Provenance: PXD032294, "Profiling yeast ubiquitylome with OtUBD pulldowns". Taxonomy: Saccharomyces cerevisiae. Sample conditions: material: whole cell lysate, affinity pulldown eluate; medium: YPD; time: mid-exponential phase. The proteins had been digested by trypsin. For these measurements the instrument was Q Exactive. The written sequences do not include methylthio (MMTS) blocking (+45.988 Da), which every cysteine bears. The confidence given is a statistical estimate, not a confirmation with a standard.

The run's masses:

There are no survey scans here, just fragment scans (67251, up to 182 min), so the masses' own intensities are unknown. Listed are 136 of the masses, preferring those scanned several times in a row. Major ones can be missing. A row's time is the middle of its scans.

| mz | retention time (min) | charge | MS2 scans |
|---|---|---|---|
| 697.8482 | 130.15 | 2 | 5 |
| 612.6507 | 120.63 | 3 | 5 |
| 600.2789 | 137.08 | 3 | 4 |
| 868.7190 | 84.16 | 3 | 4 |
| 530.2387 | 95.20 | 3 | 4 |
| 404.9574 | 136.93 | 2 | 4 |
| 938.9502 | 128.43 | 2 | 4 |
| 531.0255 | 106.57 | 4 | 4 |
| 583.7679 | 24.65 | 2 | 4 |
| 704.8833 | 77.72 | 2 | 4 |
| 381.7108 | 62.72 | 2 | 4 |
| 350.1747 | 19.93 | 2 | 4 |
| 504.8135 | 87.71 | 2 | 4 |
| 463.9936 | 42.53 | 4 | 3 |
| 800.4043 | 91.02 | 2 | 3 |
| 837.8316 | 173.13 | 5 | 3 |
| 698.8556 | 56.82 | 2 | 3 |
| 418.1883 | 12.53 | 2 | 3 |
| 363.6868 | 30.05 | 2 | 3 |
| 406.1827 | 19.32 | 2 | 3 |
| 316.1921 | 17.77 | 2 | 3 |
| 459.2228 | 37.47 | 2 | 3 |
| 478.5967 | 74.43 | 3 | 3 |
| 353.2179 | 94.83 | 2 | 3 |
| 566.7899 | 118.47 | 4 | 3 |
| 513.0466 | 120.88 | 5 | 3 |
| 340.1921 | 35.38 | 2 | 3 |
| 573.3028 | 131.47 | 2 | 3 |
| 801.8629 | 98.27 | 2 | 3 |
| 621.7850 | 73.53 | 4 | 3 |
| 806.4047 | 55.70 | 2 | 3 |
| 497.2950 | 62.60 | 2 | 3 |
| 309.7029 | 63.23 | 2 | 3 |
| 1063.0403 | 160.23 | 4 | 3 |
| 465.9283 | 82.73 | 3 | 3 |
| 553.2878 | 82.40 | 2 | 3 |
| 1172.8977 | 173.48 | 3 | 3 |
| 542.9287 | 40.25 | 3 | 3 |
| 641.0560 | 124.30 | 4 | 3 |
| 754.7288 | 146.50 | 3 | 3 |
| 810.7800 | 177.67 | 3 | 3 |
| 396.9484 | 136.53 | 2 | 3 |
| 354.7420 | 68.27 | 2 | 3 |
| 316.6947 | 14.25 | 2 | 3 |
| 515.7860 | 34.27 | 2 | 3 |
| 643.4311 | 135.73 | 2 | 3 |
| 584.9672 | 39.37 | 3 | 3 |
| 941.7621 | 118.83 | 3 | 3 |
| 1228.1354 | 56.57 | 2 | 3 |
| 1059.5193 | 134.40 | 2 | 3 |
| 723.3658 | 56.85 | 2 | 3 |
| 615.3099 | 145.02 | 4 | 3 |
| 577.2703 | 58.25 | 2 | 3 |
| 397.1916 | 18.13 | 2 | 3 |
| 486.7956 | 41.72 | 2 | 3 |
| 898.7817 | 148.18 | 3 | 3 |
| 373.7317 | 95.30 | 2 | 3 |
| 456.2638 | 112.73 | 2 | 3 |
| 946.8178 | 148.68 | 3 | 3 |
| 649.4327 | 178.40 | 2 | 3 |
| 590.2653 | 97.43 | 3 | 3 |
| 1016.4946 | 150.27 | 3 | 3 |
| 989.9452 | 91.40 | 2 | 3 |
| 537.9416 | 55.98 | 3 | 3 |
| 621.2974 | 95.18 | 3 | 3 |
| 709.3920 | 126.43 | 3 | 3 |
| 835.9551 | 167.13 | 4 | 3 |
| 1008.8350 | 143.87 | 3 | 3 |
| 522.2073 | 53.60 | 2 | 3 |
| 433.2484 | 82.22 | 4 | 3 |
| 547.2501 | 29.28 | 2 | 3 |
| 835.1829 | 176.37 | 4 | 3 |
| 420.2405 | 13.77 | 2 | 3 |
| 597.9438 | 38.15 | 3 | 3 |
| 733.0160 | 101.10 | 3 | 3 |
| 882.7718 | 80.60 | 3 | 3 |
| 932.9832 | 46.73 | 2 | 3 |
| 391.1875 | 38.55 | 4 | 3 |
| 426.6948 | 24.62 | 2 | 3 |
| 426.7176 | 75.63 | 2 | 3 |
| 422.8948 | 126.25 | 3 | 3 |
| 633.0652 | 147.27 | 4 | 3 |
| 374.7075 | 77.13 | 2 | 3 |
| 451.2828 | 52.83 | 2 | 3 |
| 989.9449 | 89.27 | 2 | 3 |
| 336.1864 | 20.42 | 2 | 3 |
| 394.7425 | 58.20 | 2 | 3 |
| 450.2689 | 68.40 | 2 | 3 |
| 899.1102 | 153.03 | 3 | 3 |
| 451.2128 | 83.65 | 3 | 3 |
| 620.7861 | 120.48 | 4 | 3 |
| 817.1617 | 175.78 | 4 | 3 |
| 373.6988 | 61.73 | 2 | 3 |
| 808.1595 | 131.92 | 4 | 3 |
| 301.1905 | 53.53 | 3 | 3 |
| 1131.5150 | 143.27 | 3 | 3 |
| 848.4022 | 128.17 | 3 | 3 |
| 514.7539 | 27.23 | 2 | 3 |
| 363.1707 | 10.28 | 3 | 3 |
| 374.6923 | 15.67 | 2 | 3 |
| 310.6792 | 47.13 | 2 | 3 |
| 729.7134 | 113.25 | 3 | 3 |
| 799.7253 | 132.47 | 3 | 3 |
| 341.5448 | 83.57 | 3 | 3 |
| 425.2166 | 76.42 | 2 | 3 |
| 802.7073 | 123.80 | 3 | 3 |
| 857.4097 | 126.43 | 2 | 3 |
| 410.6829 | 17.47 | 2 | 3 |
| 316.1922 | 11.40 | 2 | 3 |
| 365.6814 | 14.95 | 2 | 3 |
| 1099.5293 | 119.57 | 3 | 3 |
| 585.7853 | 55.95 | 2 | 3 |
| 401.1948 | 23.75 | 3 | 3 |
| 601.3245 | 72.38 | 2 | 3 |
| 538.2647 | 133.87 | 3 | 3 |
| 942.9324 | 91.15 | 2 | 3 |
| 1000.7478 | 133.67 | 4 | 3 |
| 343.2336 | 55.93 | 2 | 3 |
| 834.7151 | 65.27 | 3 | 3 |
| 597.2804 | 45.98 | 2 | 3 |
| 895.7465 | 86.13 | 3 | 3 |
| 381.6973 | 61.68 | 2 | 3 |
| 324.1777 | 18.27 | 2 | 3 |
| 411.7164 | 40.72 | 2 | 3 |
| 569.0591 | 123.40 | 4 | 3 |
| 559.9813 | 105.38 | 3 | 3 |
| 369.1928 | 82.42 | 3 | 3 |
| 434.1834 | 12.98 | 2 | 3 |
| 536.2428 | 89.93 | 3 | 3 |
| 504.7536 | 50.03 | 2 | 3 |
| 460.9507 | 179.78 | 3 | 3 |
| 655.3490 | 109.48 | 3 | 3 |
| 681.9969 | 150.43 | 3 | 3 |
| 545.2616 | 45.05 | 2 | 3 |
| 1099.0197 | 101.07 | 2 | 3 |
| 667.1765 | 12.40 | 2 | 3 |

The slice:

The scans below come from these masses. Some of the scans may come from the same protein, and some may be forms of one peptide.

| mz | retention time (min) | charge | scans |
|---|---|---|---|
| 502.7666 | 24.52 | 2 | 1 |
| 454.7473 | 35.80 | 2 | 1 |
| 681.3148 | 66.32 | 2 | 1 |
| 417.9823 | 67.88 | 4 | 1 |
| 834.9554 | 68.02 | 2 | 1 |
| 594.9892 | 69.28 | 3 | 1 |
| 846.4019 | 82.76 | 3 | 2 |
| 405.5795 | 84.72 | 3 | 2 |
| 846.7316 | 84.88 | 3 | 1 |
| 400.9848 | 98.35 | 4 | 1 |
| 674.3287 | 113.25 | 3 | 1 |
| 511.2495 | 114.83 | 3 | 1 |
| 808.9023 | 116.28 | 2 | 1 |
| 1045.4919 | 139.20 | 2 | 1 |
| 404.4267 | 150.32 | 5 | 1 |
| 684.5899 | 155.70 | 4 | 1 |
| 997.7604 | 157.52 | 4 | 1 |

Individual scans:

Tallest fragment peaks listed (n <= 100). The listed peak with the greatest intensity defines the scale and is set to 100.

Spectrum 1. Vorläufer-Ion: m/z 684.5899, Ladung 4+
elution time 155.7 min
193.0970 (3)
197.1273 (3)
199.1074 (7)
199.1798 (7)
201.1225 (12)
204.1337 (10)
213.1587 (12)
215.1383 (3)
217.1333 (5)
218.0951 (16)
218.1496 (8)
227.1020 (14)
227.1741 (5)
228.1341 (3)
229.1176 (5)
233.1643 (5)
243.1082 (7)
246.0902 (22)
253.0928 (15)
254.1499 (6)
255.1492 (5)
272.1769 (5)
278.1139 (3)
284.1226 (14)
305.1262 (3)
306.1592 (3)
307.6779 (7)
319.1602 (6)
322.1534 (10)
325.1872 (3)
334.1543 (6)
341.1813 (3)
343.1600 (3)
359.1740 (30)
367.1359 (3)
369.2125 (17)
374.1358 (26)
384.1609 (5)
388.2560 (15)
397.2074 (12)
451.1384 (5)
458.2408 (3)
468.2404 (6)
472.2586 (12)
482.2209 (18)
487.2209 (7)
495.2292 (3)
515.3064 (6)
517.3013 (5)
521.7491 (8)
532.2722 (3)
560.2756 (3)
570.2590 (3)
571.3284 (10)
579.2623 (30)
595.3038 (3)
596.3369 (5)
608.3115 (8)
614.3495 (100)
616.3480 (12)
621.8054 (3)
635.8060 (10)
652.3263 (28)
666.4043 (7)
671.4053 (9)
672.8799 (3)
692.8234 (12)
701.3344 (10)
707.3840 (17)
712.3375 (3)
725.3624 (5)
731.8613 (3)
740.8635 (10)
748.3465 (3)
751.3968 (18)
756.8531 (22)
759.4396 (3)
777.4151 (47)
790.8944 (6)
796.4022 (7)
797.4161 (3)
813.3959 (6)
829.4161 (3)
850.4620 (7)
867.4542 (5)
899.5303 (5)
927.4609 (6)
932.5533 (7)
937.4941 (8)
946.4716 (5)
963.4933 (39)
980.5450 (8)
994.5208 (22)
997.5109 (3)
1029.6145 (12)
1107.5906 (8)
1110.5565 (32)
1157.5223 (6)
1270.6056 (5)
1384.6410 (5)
Proposed peptide: DHNKIVGYDDLNQLFWYPEGIAK
Match confidence: confident
Other candidates: nothing close
Protein: 1,3-beta-glucan synthase component FKS1 (FKS1, P38631)
Fragment ions: internal PE-CO (199.11) | y2-NH3 (201.12) | internal IV (213.16) | y2 (218.15) | internal PE (227.10) | internal LN (228.13) | internal DL (229.12) | internal NQ (243.11) | b2 (253.09) | internal PEG (284.12) | internal FW-CO (306.16) | y6^2+ (307.68) | internal FW (334.15) | internal DLN (343.16) | b3 (367.14) | y4 (388.26) | internal PEGI (397.21) | b4 (495.23) | y5 (517.30) | b9^2+ (521.75) | b10-H2O^2+ (570.26) | b10^2+ (579.26) | y6-H2O (596.34) | b5 (608.31) | y6 (614.35) | b11^2+ (635.81) | b12^2+ (692.82) | b6 (707.38) | b13-NH3^2+ (748.35) | b13^2+ (756.85) | y7 (777.42) | b14^2+ (813.40) | b8 (927.46) | y8-NH3 (946.47) | y8 (963.49) | y9 (1110.56) | b10 (1157.52) | b11 (1270.61) | b12 (1384.64)

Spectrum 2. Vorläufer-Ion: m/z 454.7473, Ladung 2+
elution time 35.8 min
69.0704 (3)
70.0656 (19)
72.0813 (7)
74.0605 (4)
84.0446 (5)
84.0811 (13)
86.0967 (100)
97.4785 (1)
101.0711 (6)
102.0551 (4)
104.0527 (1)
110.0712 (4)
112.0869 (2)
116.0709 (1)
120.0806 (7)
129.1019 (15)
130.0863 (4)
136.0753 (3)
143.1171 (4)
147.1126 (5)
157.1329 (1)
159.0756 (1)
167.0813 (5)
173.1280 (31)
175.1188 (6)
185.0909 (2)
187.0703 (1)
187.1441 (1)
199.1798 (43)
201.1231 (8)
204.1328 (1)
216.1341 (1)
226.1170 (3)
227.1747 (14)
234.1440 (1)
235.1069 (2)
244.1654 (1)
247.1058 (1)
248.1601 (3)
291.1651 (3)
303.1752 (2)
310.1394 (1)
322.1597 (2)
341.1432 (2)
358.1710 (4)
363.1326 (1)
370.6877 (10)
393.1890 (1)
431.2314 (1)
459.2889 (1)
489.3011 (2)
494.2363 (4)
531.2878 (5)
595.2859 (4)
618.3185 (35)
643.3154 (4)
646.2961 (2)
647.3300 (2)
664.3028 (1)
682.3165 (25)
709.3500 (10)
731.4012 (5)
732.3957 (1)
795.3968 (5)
Proposed peptide: ILSTTAM(+15.99)R
Match confidence: tentative
Other candidates: ILSTTSMR, tentative
More than one sequence is compatible with the scan.
Protein: 1,3-beta-glucan synthase component FKS1 (FKS1, P38631), if the peptide is right
Fragment ions for the leading candidate: immonium T (74.06) | immonium L/I (86.10) | immonium M (104.05) | immonium R-NH3 (112.09) | internal LS-CO (173.13) | y1 (175.12) | a2 (199.18) | internal LS (201.12) | b2 (227.17) | y3 (393.19) | y4 (494.24) | y5-CH4SO (531.29) | y5 (595.29) | y6-CH4SO (618.32) | y6-H2O (664.30) | y6 (682.32) | y7-CH4SO (731.40) | y7 (795.40)

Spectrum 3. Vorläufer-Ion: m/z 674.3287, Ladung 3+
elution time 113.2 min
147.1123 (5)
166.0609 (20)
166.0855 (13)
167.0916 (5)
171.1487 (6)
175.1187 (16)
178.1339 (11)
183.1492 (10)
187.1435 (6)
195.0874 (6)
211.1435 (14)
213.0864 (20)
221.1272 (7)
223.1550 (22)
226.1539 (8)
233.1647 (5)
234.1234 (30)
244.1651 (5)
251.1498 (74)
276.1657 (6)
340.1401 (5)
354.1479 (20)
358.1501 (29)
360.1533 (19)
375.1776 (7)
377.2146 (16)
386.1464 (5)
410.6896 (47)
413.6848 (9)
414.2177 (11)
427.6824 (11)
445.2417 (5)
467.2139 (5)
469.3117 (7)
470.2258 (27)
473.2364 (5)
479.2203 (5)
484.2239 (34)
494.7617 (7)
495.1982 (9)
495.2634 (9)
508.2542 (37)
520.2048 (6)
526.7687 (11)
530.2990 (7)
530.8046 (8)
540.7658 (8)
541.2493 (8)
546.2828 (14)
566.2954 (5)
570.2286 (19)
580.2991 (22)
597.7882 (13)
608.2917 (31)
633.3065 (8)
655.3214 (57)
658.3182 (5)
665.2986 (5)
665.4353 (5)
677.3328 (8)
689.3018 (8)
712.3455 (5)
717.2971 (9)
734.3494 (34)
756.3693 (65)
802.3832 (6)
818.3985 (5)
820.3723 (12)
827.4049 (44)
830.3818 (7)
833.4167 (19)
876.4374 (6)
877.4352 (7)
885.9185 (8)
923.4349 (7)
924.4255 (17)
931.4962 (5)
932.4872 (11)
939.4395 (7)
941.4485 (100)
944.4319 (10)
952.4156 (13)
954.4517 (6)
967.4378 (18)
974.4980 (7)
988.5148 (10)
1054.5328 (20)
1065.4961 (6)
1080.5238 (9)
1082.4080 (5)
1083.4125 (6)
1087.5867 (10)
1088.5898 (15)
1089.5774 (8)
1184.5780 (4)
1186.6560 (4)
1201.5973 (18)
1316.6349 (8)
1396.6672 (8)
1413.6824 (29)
Proposed peptide: LHYGHPDFINATFMTTR
Match confidence: confident
Other candidates: nothing close
Protein: 1,3-beta-glucan synthase component FKS1 (FKS1, P38631) (or a close relative)
Fragment ions: internal GH-CO (167.09) | y1 (175.12) | internal GH (195.09) | internal PD (213.09) | a2 (223.16) | b2 (251.15) | y2 (276.17) | internal HYG (358.15) | internal PDF (360.15) | y3 (377.21) | b7^2+ (410.69) | b3 (414.22) | internal PDFI (473.24) | b8^2+ (484.22) | y4 (508.25) | b9^2+ (540.77) | a5 (580.30) | b10^2+ (597.79) | b5 (608.29) | b11^2+ (633.31) | y5 (655.32) | internal PDFINA (658.32) | y6 (756.37) | b7 (820.37) | y7 (827.40) | y15^2+ (885.92) | y8-H2O (923.43) | y8-NH3 (924.43) | a8 (939.44) | y8 (941.45) | y16^2+ (954.45) | b8 (967.44) | y9 (1054.53) | b9 (1080.52) | y10-NH3 (1184.58) | y10 (1201.60) | y11 (1316.63) | y12 (1413.68)

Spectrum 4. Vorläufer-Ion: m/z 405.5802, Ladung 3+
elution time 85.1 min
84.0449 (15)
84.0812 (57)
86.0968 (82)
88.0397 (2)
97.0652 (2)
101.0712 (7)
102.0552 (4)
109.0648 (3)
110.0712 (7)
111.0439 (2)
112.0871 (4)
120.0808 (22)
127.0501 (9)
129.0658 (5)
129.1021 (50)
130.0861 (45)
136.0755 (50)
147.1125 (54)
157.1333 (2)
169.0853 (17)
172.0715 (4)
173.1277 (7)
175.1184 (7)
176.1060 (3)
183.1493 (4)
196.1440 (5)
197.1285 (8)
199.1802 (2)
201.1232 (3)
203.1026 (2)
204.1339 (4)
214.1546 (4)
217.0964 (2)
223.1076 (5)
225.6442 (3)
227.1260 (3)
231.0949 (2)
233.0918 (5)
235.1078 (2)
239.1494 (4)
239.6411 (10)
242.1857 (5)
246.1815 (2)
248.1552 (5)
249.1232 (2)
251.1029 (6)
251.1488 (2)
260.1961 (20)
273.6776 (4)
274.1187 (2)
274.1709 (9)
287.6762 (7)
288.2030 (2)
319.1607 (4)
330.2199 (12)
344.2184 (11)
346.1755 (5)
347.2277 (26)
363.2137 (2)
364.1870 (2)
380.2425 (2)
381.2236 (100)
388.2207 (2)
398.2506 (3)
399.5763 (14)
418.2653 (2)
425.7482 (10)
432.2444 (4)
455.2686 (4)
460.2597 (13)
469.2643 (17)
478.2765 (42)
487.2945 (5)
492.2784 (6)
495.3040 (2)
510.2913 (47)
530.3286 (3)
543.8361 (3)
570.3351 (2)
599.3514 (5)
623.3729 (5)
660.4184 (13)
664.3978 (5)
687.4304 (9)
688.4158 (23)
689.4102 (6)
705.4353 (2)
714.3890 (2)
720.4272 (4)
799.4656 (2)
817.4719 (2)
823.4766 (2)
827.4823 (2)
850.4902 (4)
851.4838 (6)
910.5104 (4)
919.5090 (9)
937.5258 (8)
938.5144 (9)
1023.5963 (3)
Proposed peptide: QIRPPIYSLK
Match confidence: confident
Other candidates: nothing close
Protein: 1,3-beta-glucan synthase component FKS1 (FKS1, P38631) (or a close relative)
Fragment ions: immonium Q-NH3 (84.04) | immonium K-NH3 (84.08) | immonium L/I (86.10) | a1 (101.07) | immonium R-NH3 (112.09) | y1-H2O (129.10) | y1-NH3 (130.09) | immonium Y (136.08) | y1 (147.11) | internal SL-CO (173.13) | internal SL (201.12) | a2 (214.15) | internal YS-CO (223.11) | internal YS-H2O (233.09) | b4-H2O^2+ (239.15) | b4-NH3^2+ (239.64) | y2-H2O (242.19) | b4^2+ (248.16) | internal YS (251.10) | y2 (260.20) | b5-H2O^2+ (287.68) | b6-H2O^2+ (344.22) | internal IYS-H2O (346.18) | y3 (347.23) | internal IYS (364.19) | b3-H2O (380.24) | b3-NH3 (381.22) | b3 (398.25) | parent-H2O^3+ (399.58) | b7-H2O^2+ (425.75) | b8-H2O^2+ (469.26) | y8^2+ (487.29) | y4-H2O (492.28) | b4 (495.30) | y4 (510.29) | y9^2+ (543.84) | y5 (623.37) | b6-H2O (687.43) | b6-NH3 (688.42) | b6 (705.44) | y6 (720.43) | y7-H2O (799.47) | b7-H2O (850.49) | b7-NH3 (851.48) | b8-H2O (937.53) | b8-NH3 (938.51)

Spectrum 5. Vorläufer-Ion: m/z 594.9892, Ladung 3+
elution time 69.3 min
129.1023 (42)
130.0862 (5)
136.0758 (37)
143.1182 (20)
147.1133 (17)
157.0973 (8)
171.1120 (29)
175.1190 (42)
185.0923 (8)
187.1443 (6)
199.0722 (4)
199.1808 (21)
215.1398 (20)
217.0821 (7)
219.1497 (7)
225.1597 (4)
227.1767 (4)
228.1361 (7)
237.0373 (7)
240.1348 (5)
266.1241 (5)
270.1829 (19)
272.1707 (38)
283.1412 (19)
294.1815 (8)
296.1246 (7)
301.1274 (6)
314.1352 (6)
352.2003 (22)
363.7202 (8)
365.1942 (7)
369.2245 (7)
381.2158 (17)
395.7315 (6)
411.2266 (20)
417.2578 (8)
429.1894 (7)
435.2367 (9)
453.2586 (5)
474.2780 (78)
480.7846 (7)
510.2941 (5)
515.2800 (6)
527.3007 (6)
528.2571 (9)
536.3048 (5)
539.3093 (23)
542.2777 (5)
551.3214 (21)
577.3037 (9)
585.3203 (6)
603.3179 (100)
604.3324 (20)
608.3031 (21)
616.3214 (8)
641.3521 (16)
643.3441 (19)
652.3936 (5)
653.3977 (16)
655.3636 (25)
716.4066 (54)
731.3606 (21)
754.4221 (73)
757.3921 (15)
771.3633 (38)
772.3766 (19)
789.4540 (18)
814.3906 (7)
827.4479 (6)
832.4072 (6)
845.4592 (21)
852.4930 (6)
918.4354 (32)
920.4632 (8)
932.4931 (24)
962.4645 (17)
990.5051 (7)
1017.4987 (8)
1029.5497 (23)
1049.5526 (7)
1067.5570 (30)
Proposed peptide: LLYHQVPSEIEGK(+114.04)R
Match confidence: fairly confident
Other candidates: nothing close
Protein: 1,3-beta-glucan synthase component FKS1 (FKS1, P38631) (or a close relative)
Fragment ions: immonium Y (136.08) | internal PS-CO (157.10) | y1 (175.12) | internal PS (185.09) | internal SE-H2O (199.07) | a2 (199.18) | internal SE (217.08) | b2 (227.18) | internal QV (228.14) | internal HQ (266.12) | internal PSE-H2O (296.12) | internal PSE (314.14) | internal HQV (365.19) | y2 (417.26) | internal YHQ (429.19) | y3 (474.28) | y8^2+ (515.28) | b4 (527.30) | internal YHQV (528.26) | internal LYHQ (542.28) | y4-H2O (585.32) | y4 (603.32) | b5 (655.36) | y5 (716.41) | b6 (754.42) | y6-H2O (827.45) | y6 (845.46) | y7 (932.49) | y8 (1029.55) | b9-H2O (1049.55) | b9 (1067.56)

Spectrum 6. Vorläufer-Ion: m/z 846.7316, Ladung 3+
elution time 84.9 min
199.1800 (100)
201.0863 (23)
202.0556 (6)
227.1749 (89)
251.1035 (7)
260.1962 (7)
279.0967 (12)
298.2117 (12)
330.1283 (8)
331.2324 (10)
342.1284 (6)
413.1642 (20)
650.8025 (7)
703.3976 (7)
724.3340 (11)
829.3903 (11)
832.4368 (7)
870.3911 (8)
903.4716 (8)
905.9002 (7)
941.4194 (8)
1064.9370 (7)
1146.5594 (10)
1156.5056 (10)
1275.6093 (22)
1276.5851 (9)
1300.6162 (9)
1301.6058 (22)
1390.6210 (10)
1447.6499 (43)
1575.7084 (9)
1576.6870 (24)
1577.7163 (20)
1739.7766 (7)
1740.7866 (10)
Proposed peptide: ILAEETAAYEGN(+0.98)ENEAEKEDALK
Match confidence: fairly confident
Other candidates: nothing close
Protein: 1,3-beta-glucan synthase component FKS1 (FKS1, P38631)
Fragment ions: a2 (199.18) | internal AE (201.09) | b2 (227.17) | y2 (260.20) | b3 (298.21) | internal AEE (330.13) | y3 (331.23) | y6 (703.40) | y13^2+ (724.33) | y7 (832.44) | y15^2+ (870.39) | y8 (903.47) | y16^2+ (905.90) | y17^2+ (941.42) | y10 (1146.56) | y21^2+ (1156.51) | y11 (1275.61) | y12 (1390.62) | y13 (1447.65) | y14 (1576.69) | y15 (1739.78) | y15 iso1 (1740.79)

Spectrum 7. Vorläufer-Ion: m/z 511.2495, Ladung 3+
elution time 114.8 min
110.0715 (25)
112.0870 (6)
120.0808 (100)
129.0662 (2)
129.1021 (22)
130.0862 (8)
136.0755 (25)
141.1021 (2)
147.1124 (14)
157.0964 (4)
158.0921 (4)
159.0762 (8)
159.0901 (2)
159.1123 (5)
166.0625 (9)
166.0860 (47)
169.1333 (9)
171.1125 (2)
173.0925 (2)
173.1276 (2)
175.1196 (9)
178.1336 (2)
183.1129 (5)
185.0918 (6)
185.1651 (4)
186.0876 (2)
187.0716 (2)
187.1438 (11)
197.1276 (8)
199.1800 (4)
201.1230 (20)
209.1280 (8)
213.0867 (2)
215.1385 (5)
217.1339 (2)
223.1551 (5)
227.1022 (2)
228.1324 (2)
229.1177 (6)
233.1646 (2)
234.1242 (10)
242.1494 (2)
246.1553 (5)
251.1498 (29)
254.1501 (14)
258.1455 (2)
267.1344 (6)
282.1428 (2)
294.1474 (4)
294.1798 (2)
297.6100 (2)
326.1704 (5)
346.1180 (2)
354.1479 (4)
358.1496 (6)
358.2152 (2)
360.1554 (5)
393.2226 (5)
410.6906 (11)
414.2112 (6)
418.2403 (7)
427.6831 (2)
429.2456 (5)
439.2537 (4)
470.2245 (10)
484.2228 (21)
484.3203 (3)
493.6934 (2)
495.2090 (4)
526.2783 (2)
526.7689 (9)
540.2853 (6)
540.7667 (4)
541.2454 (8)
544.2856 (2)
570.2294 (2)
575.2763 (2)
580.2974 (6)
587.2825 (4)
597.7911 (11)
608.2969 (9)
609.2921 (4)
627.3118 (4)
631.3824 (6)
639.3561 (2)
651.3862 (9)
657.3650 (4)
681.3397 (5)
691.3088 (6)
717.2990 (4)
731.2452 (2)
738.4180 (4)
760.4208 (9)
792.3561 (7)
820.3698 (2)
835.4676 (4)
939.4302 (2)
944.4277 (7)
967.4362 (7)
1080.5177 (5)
Compared with scan 3, this peptide measures about 489.24 Da lighter. The peaks in common include that scan's b5, b7, b7^2+, b8, b8^2+, b9, b9^2+ and b10^2+. Moved by the same mass: that scan's y5 to 166.09 (y1 here), y6 to 267.13 (y2 here).
Proposed peptide: LHYGHPDFINATF
Match confidence: confident
Other candidates: nothing close
Protein: 1,3-beta-glucan synthase component FKS1 (FKS1, P38631) (or a close relative)
Fragment ions: immonium H (110.07) | immonium F (120.08) | immonium Y (136.08) | internal NA-CO (158.09) | y1 (166.09) | internal AT (173.09) | internal PD-CO (185.09) | internal NA (186.09) | internal PD (213.09) | a2 (223.16) | internal IN (228.13) | b2 (251.15) | y2 (267.13) | internal HYG (358.15) | internal PDF (360.16) | b7^2+ (410.69) | b3 (414.21) | b8^2+ (484.22) | internal HYGH (495.21) | b9^2+ (540.77) | a5 (580.30) | internal PDFIN (587.28) | b10^2+ (597.79) | b5 (608.30) | b7 (820.37) | b8 (967.44) | b9 (1080.52)

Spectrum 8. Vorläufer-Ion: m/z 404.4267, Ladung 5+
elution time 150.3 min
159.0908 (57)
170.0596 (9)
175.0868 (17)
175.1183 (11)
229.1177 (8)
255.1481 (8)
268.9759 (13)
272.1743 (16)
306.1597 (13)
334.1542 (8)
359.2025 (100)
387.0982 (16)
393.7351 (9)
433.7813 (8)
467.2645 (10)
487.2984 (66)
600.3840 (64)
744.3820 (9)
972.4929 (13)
Proposed peptide: IDKFHSIMLFWLKPSR
Match confidence: confident
Other candidates: nothing close
Protein: 1,3-beta-glucan synthase component FKS1 (FKS1, P38631) (or a close relative)
Fragment ions: immonium W (159.09) | y1 (175.12) | b2 (229.12) | internal FW-CO (306.16) | internal FW (334.15) | y3 (359.20) | y6^2+ (393.74) | y7^2+ (467.26) | y4 (487.30) | y5 (600.38) | b8 (972.49)

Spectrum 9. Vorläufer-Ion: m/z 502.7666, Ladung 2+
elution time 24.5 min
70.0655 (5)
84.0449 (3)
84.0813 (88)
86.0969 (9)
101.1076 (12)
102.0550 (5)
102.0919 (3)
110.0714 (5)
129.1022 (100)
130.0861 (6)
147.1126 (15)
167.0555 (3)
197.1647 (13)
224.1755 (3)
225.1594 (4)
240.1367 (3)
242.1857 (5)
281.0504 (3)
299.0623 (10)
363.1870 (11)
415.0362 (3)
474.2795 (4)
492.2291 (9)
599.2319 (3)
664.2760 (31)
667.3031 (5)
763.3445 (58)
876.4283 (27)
Proposed peptide: KLVGDESEK
Match confidence: confident
Other candidates: nothing close
Protein: 1,3-beta-glucan synthase component FKS1 (FKS1, P38631) (or a close relative)
Fragment ions: immonium E-H2O (84.04) | immonium K-NH3 (84.08) | immonium L/I (86.10) | a1 (101.11) | immonium E (102.06) | y1-H2O (129.10) | y1-NH3 (130.09) | y1 (147.11) | b2-H2O (224.18) | b2-NH3 (225.16) | b2 (242.19) | y3 (363.19) | y4 (492.23) | y6 (664.28) | y7 (763.34) | y8 (876.43)

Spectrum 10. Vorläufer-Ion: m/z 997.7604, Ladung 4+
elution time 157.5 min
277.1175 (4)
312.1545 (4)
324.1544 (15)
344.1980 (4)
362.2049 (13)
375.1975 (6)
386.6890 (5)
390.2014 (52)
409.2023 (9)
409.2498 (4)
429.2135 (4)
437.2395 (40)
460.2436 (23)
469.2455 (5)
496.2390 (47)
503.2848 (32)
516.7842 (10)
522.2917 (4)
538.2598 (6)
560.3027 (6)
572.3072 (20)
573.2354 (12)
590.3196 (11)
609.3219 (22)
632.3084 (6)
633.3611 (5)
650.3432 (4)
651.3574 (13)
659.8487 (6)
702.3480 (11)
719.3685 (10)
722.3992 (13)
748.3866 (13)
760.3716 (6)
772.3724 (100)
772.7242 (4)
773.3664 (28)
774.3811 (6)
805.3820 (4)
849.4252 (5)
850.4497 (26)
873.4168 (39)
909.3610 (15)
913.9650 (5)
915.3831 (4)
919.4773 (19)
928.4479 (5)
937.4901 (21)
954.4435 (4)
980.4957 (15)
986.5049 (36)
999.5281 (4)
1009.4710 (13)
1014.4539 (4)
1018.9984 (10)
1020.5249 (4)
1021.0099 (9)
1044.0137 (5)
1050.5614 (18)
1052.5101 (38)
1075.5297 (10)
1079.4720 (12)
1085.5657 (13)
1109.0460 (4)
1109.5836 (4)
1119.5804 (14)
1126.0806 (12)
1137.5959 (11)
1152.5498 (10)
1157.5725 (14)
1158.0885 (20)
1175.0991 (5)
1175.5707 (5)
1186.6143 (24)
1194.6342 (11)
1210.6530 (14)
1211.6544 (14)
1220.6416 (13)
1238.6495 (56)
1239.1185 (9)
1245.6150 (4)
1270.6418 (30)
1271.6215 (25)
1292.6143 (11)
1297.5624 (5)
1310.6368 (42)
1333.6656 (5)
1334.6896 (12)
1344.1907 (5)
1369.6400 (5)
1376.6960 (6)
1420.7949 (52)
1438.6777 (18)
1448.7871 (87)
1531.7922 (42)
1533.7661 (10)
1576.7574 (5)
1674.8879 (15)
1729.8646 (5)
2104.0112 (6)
Proposed peptide: RISFFAQSLSTPIPEPLPVDNM(+15.99)PTFTVLTPHYAER
Match confidence: confident
Other candidates: nothing close
Protein: 1,3-beta-glucan synthase component FKS1 (FKS1, P38631) (or a close relative)
Fragment ions: internal PVD (312.15) | internal PEP (324.15) | y3 (375.20) | y6^2+ (386.69) | internal PIPE (437.24) | b8-H2O^2+ (460.24) | b8^2+ (469.25) | b9-H2O^2+ (516.78) | internal PLPVD (522.29) | y4 (538.26) | b10-H2O^2+ (560.30) | internal PVDNM(+15.99) (573.24) | b5-H2O (633.36) | b5 (651.36) | b12-NH3^2+ (659.85) | b6 (722.40) | y6 (772.37) | b7 (850.45) | y7 (873.42) | b8-H2O (919.48) | b8 (937.49) | y16^2+ (954.44) | y8 (986.50) | y18-NH3^2+ (1044.01) | b9 (1050.56) | y18^2+ (1052.51) | y9 (1085.57) | y19^2+ (1109.05) | b10-H2O (1119.58) | b10 (1137.60) | y20^2+ (1157.57) | y10 (1186.61) | a11 (1210.65) | a11 iso1 (1211.65) | b11-H2O (1220.64) | b11 (1238.65) | y22^2+ (1270.64) | y11 (1333.67) | a13 (1420.79) | b13 (1448.79) | y13 (1531.79) | b15 (1674.89) | y18 (2104.01)

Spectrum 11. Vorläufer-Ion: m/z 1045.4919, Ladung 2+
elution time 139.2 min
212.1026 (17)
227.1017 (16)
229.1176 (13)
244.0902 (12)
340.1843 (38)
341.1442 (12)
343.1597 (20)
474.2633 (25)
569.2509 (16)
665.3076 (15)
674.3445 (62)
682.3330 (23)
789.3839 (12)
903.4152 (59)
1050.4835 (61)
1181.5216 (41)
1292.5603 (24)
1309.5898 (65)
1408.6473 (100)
Proposed peptide: VENPEIVQMFGGN(+0.98)AEGLER
Match confidence: confident
Other candidates: nothing close
Protein: 1,3-beta-glucan synthase component FKS1 (FKS1, P38631)
Fragment ions: internal NP (212.10) | internal PE (227.10) | b2 (229.12) | internal EN (244.09) | internal PEI (340.18) | internal ENP (341.14) | b3 (343.16) | y4 (474.26) | b5 (569.25) | b6-NH3 (665.31) | y6 (674.34) | b6 (682.33) | y9 (903.42) | y10 (1050.48) | y11 (1181.52) | y12-NH3 (1292.56) | y12 (1309.59) | y13 (1408.65)

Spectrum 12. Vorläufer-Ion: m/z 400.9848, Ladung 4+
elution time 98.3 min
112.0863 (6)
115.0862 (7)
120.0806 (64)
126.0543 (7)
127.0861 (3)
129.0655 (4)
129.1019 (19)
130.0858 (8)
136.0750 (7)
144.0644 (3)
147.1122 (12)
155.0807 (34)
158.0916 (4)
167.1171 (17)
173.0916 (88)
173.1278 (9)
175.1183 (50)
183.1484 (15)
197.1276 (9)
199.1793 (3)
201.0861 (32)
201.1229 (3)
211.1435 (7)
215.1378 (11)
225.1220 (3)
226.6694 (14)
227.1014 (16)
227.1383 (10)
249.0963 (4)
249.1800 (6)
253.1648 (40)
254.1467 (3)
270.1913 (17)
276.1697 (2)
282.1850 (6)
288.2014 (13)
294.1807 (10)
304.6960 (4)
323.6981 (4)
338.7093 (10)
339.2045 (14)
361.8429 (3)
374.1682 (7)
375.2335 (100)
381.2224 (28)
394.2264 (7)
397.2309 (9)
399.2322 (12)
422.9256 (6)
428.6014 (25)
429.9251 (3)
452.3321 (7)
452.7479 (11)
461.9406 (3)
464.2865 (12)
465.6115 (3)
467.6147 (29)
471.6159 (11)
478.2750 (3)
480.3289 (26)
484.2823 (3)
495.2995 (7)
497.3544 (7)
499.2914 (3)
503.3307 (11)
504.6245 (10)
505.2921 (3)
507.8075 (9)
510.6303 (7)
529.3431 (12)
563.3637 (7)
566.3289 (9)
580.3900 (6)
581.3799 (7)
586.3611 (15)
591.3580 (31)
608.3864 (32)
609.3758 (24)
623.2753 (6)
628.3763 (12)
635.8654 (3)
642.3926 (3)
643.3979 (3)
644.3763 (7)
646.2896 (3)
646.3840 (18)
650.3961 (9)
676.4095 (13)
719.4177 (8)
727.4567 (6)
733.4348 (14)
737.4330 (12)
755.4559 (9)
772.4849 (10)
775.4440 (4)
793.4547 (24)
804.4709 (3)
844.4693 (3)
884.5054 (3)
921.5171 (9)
Proposed peptide: no confident match

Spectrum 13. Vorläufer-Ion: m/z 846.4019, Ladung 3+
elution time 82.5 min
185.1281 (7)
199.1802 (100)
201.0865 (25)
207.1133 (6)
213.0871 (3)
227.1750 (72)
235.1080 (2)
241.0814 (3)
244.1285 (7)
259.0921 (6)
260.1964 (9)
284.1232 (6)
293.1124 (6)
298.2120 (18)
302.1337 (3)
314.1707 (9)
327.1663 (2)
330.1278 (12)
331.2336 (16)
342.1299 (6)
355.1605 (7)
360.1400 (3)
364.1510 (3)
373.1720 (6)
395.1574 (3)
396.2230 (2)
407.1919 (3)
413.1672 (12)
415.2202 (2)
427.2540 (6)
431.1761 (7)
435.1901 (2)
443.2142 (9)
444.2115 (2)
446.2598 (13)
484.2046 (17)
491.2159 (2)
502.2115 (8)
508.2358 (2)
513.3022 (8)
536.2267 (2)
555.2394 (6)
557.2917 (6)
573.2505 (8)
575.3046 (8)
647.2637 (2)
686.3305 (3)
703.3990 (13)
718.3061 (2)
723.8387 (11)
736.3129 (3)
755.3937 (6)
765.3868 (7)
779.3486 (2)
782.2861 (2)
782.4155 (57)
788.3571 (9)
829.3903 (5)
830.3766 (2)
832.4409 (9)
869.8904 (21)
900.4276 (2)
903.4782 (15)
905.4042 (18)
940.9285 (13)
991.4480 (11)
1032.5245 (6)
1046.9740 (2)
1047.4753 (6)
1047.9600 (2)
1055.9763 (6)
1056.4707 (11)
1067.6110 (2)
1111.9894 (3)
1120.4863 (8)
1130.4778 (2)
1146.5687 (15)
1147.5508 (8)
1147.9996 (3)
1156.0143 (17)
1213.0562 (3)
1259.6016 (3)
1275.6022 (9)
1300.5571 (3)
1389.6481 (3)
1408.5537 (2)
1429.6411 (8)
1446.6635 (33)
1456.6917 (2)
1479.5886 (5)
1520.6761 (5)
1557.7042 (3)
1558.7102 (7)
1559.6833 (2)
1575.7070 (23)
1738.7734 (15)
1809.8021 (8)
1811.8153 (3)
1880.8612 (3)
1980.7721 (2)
Compared with scan 6, this peptide measures about 0.99 Da lighter. Shared peaks include that scan's b3, y2, y3, y6, y7, y8, y10 and y11. Shifted by that mass, divided by the ion's charge: scan 6's y12 to 1389.65, y13 to 1446.66, y13^2+ to 723.84, y14 to 1575.71, y15 to 1738.77.
Proposed peptide: ILAEETAAYEGNENEAEKEDALK
Match confidence: confident
Other candidates: nothing close
Protein: 1,3-beta-glucan synthase component FKS1 (FKS1, P38631)
Fragment ions: internal LA (185.13) | a2 (199.18) | internal AE (201.09) | internal AY-CO (207.11) | b2 (227.18) | internal AY (235.11) | internal EE-H2O (241.08) | internal TAA (244.13) | internal EE (259.09) | y2 (260.20) | internal ETA-H2O (284.12) | internal YE (293.11) | b3 (298.21) | internal ETA (302.13) | internal LAE (314.17) | internal AEE (330.13) | y3 (331.23) | internal EET-H2O (342.13) | internal KED-H2O (355.16) | internal EET (360.14) | internal AYE (364.15) | internal KED (373.17) | internal TAAY (407.19) | b4 (427.25) | internal AEET (431.18) | internal AAYE (435.19) | internal LAEE (443.21) | internal KEDA (444.21) | y4 (446.26) | internal EKED (502.21) | y5-H2O (557.29) | y5 (575.30) | y12-H2O^2+ (686.33) | y6 (703.40) | y13^2+ (723.84) | y14-H2O^2+ (779.35) | y14^2+ (788.36) | y7 (832.44) | y15^2+ (869.89) | y8 (903.48) | y16^2+ (905.40) | y17^2+ (940.93) | y18^2+ (991.45) | y9 (1032.52) | y19-H2O^2+ (1046.97) | y19^2+ (1055.98) | y19^2+ iso1 (1056.47) | y20-NH3^2+ (1111.99) | y20^2+ (1120.49) | y10 (1146.57) | y21^2+ (1156.01) | y11 (1275.60) | y12 (1389.65) | y13-NH3 (1429.64) | y13 (1446.66) | y14-H2O (1557.70) | y14 (1575.71) | y15 (1738.77) | y16 (1809.80) | y17 (1880.86)

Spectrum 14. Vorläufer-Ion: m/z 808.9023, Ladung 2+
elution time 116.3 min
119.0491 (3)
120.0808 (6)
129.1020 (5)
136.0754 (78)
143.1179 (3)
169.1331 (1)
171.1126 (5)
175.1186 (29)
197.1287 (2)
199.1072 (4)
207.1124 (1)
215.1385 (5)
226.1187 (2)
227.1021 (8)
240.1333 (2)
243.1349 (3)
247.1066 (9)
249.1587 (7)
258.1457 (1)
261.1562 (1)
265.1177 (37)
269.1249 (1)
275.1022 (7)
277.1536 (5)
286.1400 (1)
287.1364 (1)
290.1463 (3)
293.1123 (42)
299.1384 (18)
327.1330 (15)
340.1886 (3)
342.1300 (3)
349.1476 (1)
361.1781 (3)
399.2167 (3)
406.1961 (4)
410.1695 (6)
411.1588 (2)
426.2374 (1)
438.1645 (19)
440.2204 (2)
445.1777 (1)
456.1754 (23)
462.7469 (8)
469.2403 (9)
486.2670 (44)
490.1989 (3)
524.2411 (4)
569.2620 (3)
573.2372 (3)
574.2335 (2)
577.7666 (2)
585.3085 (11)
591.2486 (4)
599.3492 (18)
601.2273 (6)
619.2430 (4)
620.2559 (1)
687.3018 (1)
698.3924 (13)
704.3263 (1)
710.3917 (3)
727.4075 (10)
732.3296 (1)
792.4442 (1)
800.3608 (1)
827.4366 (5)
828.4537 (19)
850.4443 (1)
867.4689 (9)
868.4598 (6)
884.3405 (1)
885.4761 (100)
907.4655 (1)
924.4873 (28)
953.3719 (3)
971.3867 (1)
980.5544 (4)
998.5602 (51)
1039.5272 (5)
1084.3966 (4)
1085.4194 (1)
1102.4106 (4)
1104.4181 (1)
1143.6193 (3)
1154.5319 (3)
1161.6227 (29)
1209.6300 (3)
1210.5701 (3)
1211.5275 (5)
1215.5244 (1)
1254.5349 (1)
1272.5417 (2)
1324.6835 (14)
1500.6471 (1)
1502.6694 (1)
Proposed peptide: EYYYLGTQLPVDR
Match confidence: confident
Other candidates: nothing close
Protein: 1,3-beta-glucan synthase component FKS1 (FKS1, P38631)
Fragment ions: immonium Y (136.08) | internal LG-CO (143.12) | internal PV-CO (169.13) | internal LG (171.11) | y1 (175.12) | internal PV (197.13) | internal YL-CO (249.16) | a2 (265.12) | internal GTQ-H2O (269.12) | b2-H2O (275.10) | internal YL (277.15) | internal GTQ (287.14) | y2 (290.15) | b2 (293.11) | internal YY-CO (299.14) | internal YY (327.13) | b3-H2O (438.16) | b3 (456.18) | y4-NH3 (469.24) | y4 (486.27) | internal YYY (490.20) | y5 (599.35) | b4-H2O (601.23) | b4 (619.24) | y6 (727.41) | y7 (828.45) | y8-H2O (867.47) | y8 (885.48) | y9-H2O (980.55) | y9 (998.56) | y10-H2O (1143.62) | y10 (1161.62) | b10-H2O (1210.57) | y11 (1324.68)

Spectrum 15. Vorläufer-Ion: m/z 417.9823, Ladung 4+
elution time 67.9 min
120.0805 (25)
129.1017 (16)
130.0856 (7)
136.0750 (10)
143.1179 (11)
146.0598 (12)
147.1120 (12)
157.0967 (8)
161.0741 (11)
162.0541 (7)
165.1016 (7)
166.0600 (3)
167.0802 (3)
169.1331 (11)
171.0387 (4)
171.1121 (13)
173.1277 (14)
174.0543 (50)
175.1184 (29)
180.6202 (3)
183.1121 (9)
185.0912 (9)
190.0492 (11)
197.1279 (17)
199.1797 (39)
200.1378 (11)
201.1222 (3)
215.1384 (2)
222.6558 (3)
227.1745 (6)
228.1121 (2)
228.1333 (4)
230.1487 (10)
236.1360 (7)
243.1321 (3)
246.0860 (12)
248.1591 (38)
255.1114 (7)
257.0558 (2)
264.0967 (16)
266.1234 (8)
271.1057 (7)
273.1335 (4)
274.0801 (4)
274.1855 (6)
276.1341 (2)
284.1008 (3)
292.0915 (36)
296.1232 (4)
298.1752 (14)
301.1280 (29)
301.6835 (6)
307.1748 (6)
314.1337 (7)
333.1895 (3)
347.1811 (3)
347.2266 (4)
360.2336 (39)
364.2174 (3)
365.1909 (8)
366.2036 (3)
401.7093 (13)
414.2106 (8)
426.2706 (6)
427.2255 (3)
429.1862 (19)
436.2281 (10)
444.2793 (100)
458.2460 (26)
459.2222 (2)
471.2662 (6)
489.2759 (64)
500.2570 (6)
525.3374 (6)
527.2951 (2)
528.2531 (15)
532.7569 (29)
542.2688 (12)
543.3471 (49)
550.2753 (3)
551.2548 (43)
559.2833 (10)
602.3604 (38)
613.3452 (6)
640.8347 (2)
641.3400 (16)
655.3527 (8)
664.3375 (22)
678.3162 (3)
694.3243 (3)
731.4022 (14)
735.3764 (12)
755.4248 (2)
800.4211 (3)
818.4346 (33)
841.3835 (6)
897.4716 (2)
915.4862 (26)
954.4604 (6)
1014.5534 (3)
Against scan 5, the neutral mass is about 114.05 Da lighter. Shared peaks include scan 5's b2, b4, b5 and y1. Shifted by that mass: scan 5's y3 to 360.23, y4 to 489.28, y5 to 602.36, y6 to 731.40, y7 to 818.43.
Proposed peptide: LLYHQVPSEIEGKR
Match confidence: confident
Other candidates: nothing close
Protein: 1,3-beta-glucan synthase component FKS1 (FKS1, P38631) (or a close relative)
Fragment ions: immonium Y (136.08) | y1 (175.12) | y3^2+ (180.62) | a2 (199.18) | b2 (227.17) | y4-H2O^2+ (236.14) | internal PSE-H2O (296.12) | y5^2+ (301.68) | internal PSE (314.13) | y3 (360.23) | internal HQV (365.19) | y6^2+ (366.20) | internal LYH (414.21) | y11^3+ (427.23) | internal YHQ (429.19) | y8^2+ (458.25) | y4-H2O (471.27) | y4 (489.28) | b4 (527.30) | internal YHQV (528.25) | internal LYHQ (542.27) | y5 (602.36) | b5 (655.35) | y6 (731.40) | y7-H2O (800.42) | y7 (818.43) | y8-H2O (897.47) | y8 (915.49) | y9 (1014.55)

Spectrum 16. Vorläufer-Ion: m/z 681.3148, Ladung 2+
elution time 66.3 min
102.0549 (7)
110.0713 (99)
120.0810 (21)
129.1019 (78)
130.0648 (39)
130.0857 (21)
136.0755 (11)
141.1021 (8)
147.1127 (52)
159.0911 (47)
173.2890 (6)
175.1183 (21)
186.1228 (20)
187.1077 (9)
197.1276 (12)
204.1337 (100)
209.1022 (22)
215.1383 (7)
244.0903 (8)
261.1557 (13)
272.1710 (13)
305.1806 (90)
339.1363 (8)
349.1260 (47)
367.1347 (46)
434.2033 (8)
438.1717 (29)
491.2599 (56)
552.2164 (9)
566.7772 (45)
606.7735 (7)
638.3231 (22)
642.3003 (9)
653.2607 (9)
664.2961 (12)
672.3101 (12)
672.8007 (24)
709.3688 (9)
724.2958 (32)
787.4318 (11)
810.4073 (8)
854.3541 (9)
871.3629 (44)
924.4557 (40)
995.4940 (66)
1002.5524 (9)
Proposed peptide: NDHANTAFWTGK
Match confidence: confident
Other candidates: nothing close
Protein: 1,3-beta-glucan synthase component FKS1 (FKS1, P38631) (or a close relative)
Fragment ions: immonium H (110.07) | immonium F (120.08) | y1-H2O (129.10) | y1-NH3 (130.09) | y1 (147.11) | immonium W (159.09) | y2-H2O (186.12) | y2-NH3 (187.11) | y2 (204.13) | internal HA (209.10) | y3 (305.18) | a3 (339.14) | b3-H2O (349.13) | b3 (367.13) | internal NTAF (434.20) | b4 (438.17) | y4 (491.26) | b5 (552.22) | y10^2+ (566.78) | y5 (638.32) | b6 (653.26) | parent-H2O^2+ (672.31) | parent-NH3^2+ (672.80) | y6 (709.37) | b7 (724.30) | y7 (810.41) | b8 (871.36) | y8 (924.46) | y9 (995.49)

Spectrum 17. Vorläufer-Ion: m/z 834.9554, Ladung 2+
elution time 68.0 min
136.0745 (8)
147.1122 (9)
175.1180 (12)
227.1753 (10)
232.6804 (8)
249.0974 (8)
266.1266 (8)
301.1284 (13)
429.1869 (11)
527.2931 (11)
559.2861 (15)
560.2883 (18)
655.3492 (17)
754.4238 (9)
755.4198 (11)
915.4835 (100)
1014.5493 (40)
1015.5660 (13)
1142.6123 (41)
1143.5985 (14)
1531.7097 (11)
Same neutral mass as scan 15, in a different charge state and at about the same time. The peaks in common include that scan's b2, b4, b5, y1, y8 and y9.
Proposed peptide: LLYHQVPSEIEGKR
Match confidence: fairly confident
Other candidates: nothing close
Protein: 1,3-beta-glucan synthase component FKS1 (FKS1, P38631) (or a close relative)
Fragment ions: immonium Y (136.07) | y1 (175.12) | b2 (227.18) | internal YH (301.13) | internal YHQ (429.19) | b4 (527.29) | b5 (655.35) | b6 (754.42) | y8 (915.48) | y9 (1014.55) | y10 (1142.61)

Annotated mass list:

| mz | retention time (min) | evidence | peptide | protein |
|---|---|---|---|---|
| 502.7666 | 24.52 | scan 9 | KLVGDESEK | FKS1 (or a close relative) |
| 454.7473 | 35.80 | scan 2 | ILSTTAM(+15.99)R (uncertain) | FKS1, if the peptide is right |
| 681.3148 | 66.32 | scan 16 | NDHANTAFWTGK | FKS1 (or a close relative) |
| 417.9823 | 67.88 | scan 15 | LLYHQVPSEIEGKR | FKS1 (or a close relative) |
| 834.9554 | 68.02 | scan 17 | LLYHQVPSEIEGKR | FKS1 (or a close relative) |
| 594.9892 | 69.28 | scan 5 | LLYHQVPSEIEGK(+114.04)R | FKS1 (or a close relative) |
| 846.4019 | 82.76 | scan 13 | ILAEETAAYEGNENEAEKEDALK | FKS1 |
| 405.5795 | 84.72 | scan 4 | QIRPPIYSLK | FKS1 (or a close relative) |
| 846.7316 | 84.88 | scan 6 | ILAEETAAYEGN(+0.98)ENEAEKEDALK | FKS1 |
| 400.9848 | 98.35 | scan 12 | no label | - |
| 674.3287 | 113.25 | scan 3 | LHYGHPDFINATFMTTR | FKS1 (or a close relative) |
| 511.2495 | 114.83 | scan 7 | LHYGHPDFINATF | FKS1 (or a close relative) |
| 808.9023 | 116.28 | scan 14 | EYYYLGTQLPVDR | FKS1 |
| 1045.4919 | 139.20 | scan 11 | VENPEIVQMFGGN(+0.98)AEGLER | FKS1 |
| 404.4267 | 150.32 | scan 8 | IDKFHSIMLFWLKPSR | FKS1 (or a close relative) |
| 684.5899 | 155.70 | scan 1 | DHNKIVGYDDLNQLFWYPEGIAK | FKS1 |
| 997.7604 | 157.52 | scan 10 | RISFFAQSLSTPIPEPLPVDNM(+15.99)PTFTVLTPHYAER | FKS1 (or a close relative) |

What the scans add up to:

- Scans 1, 3, 4, 5, 6, 7, 8, 9, 10, 11, 13, 14, 15, 16 and 17: 12 peptides of 1,3-beta-glucan synthase component FKS1 (FKS1, P38631). These scans cover residues 383-405, 775-788, 818-852, 893-915, 970-988, 1191-1207, 1274-1286, 1539-1547, 1701-1712 and 1763-1788 of its 1876 residues. 8 of the peptides could also come from a close relative. Scan 2 may belong here too.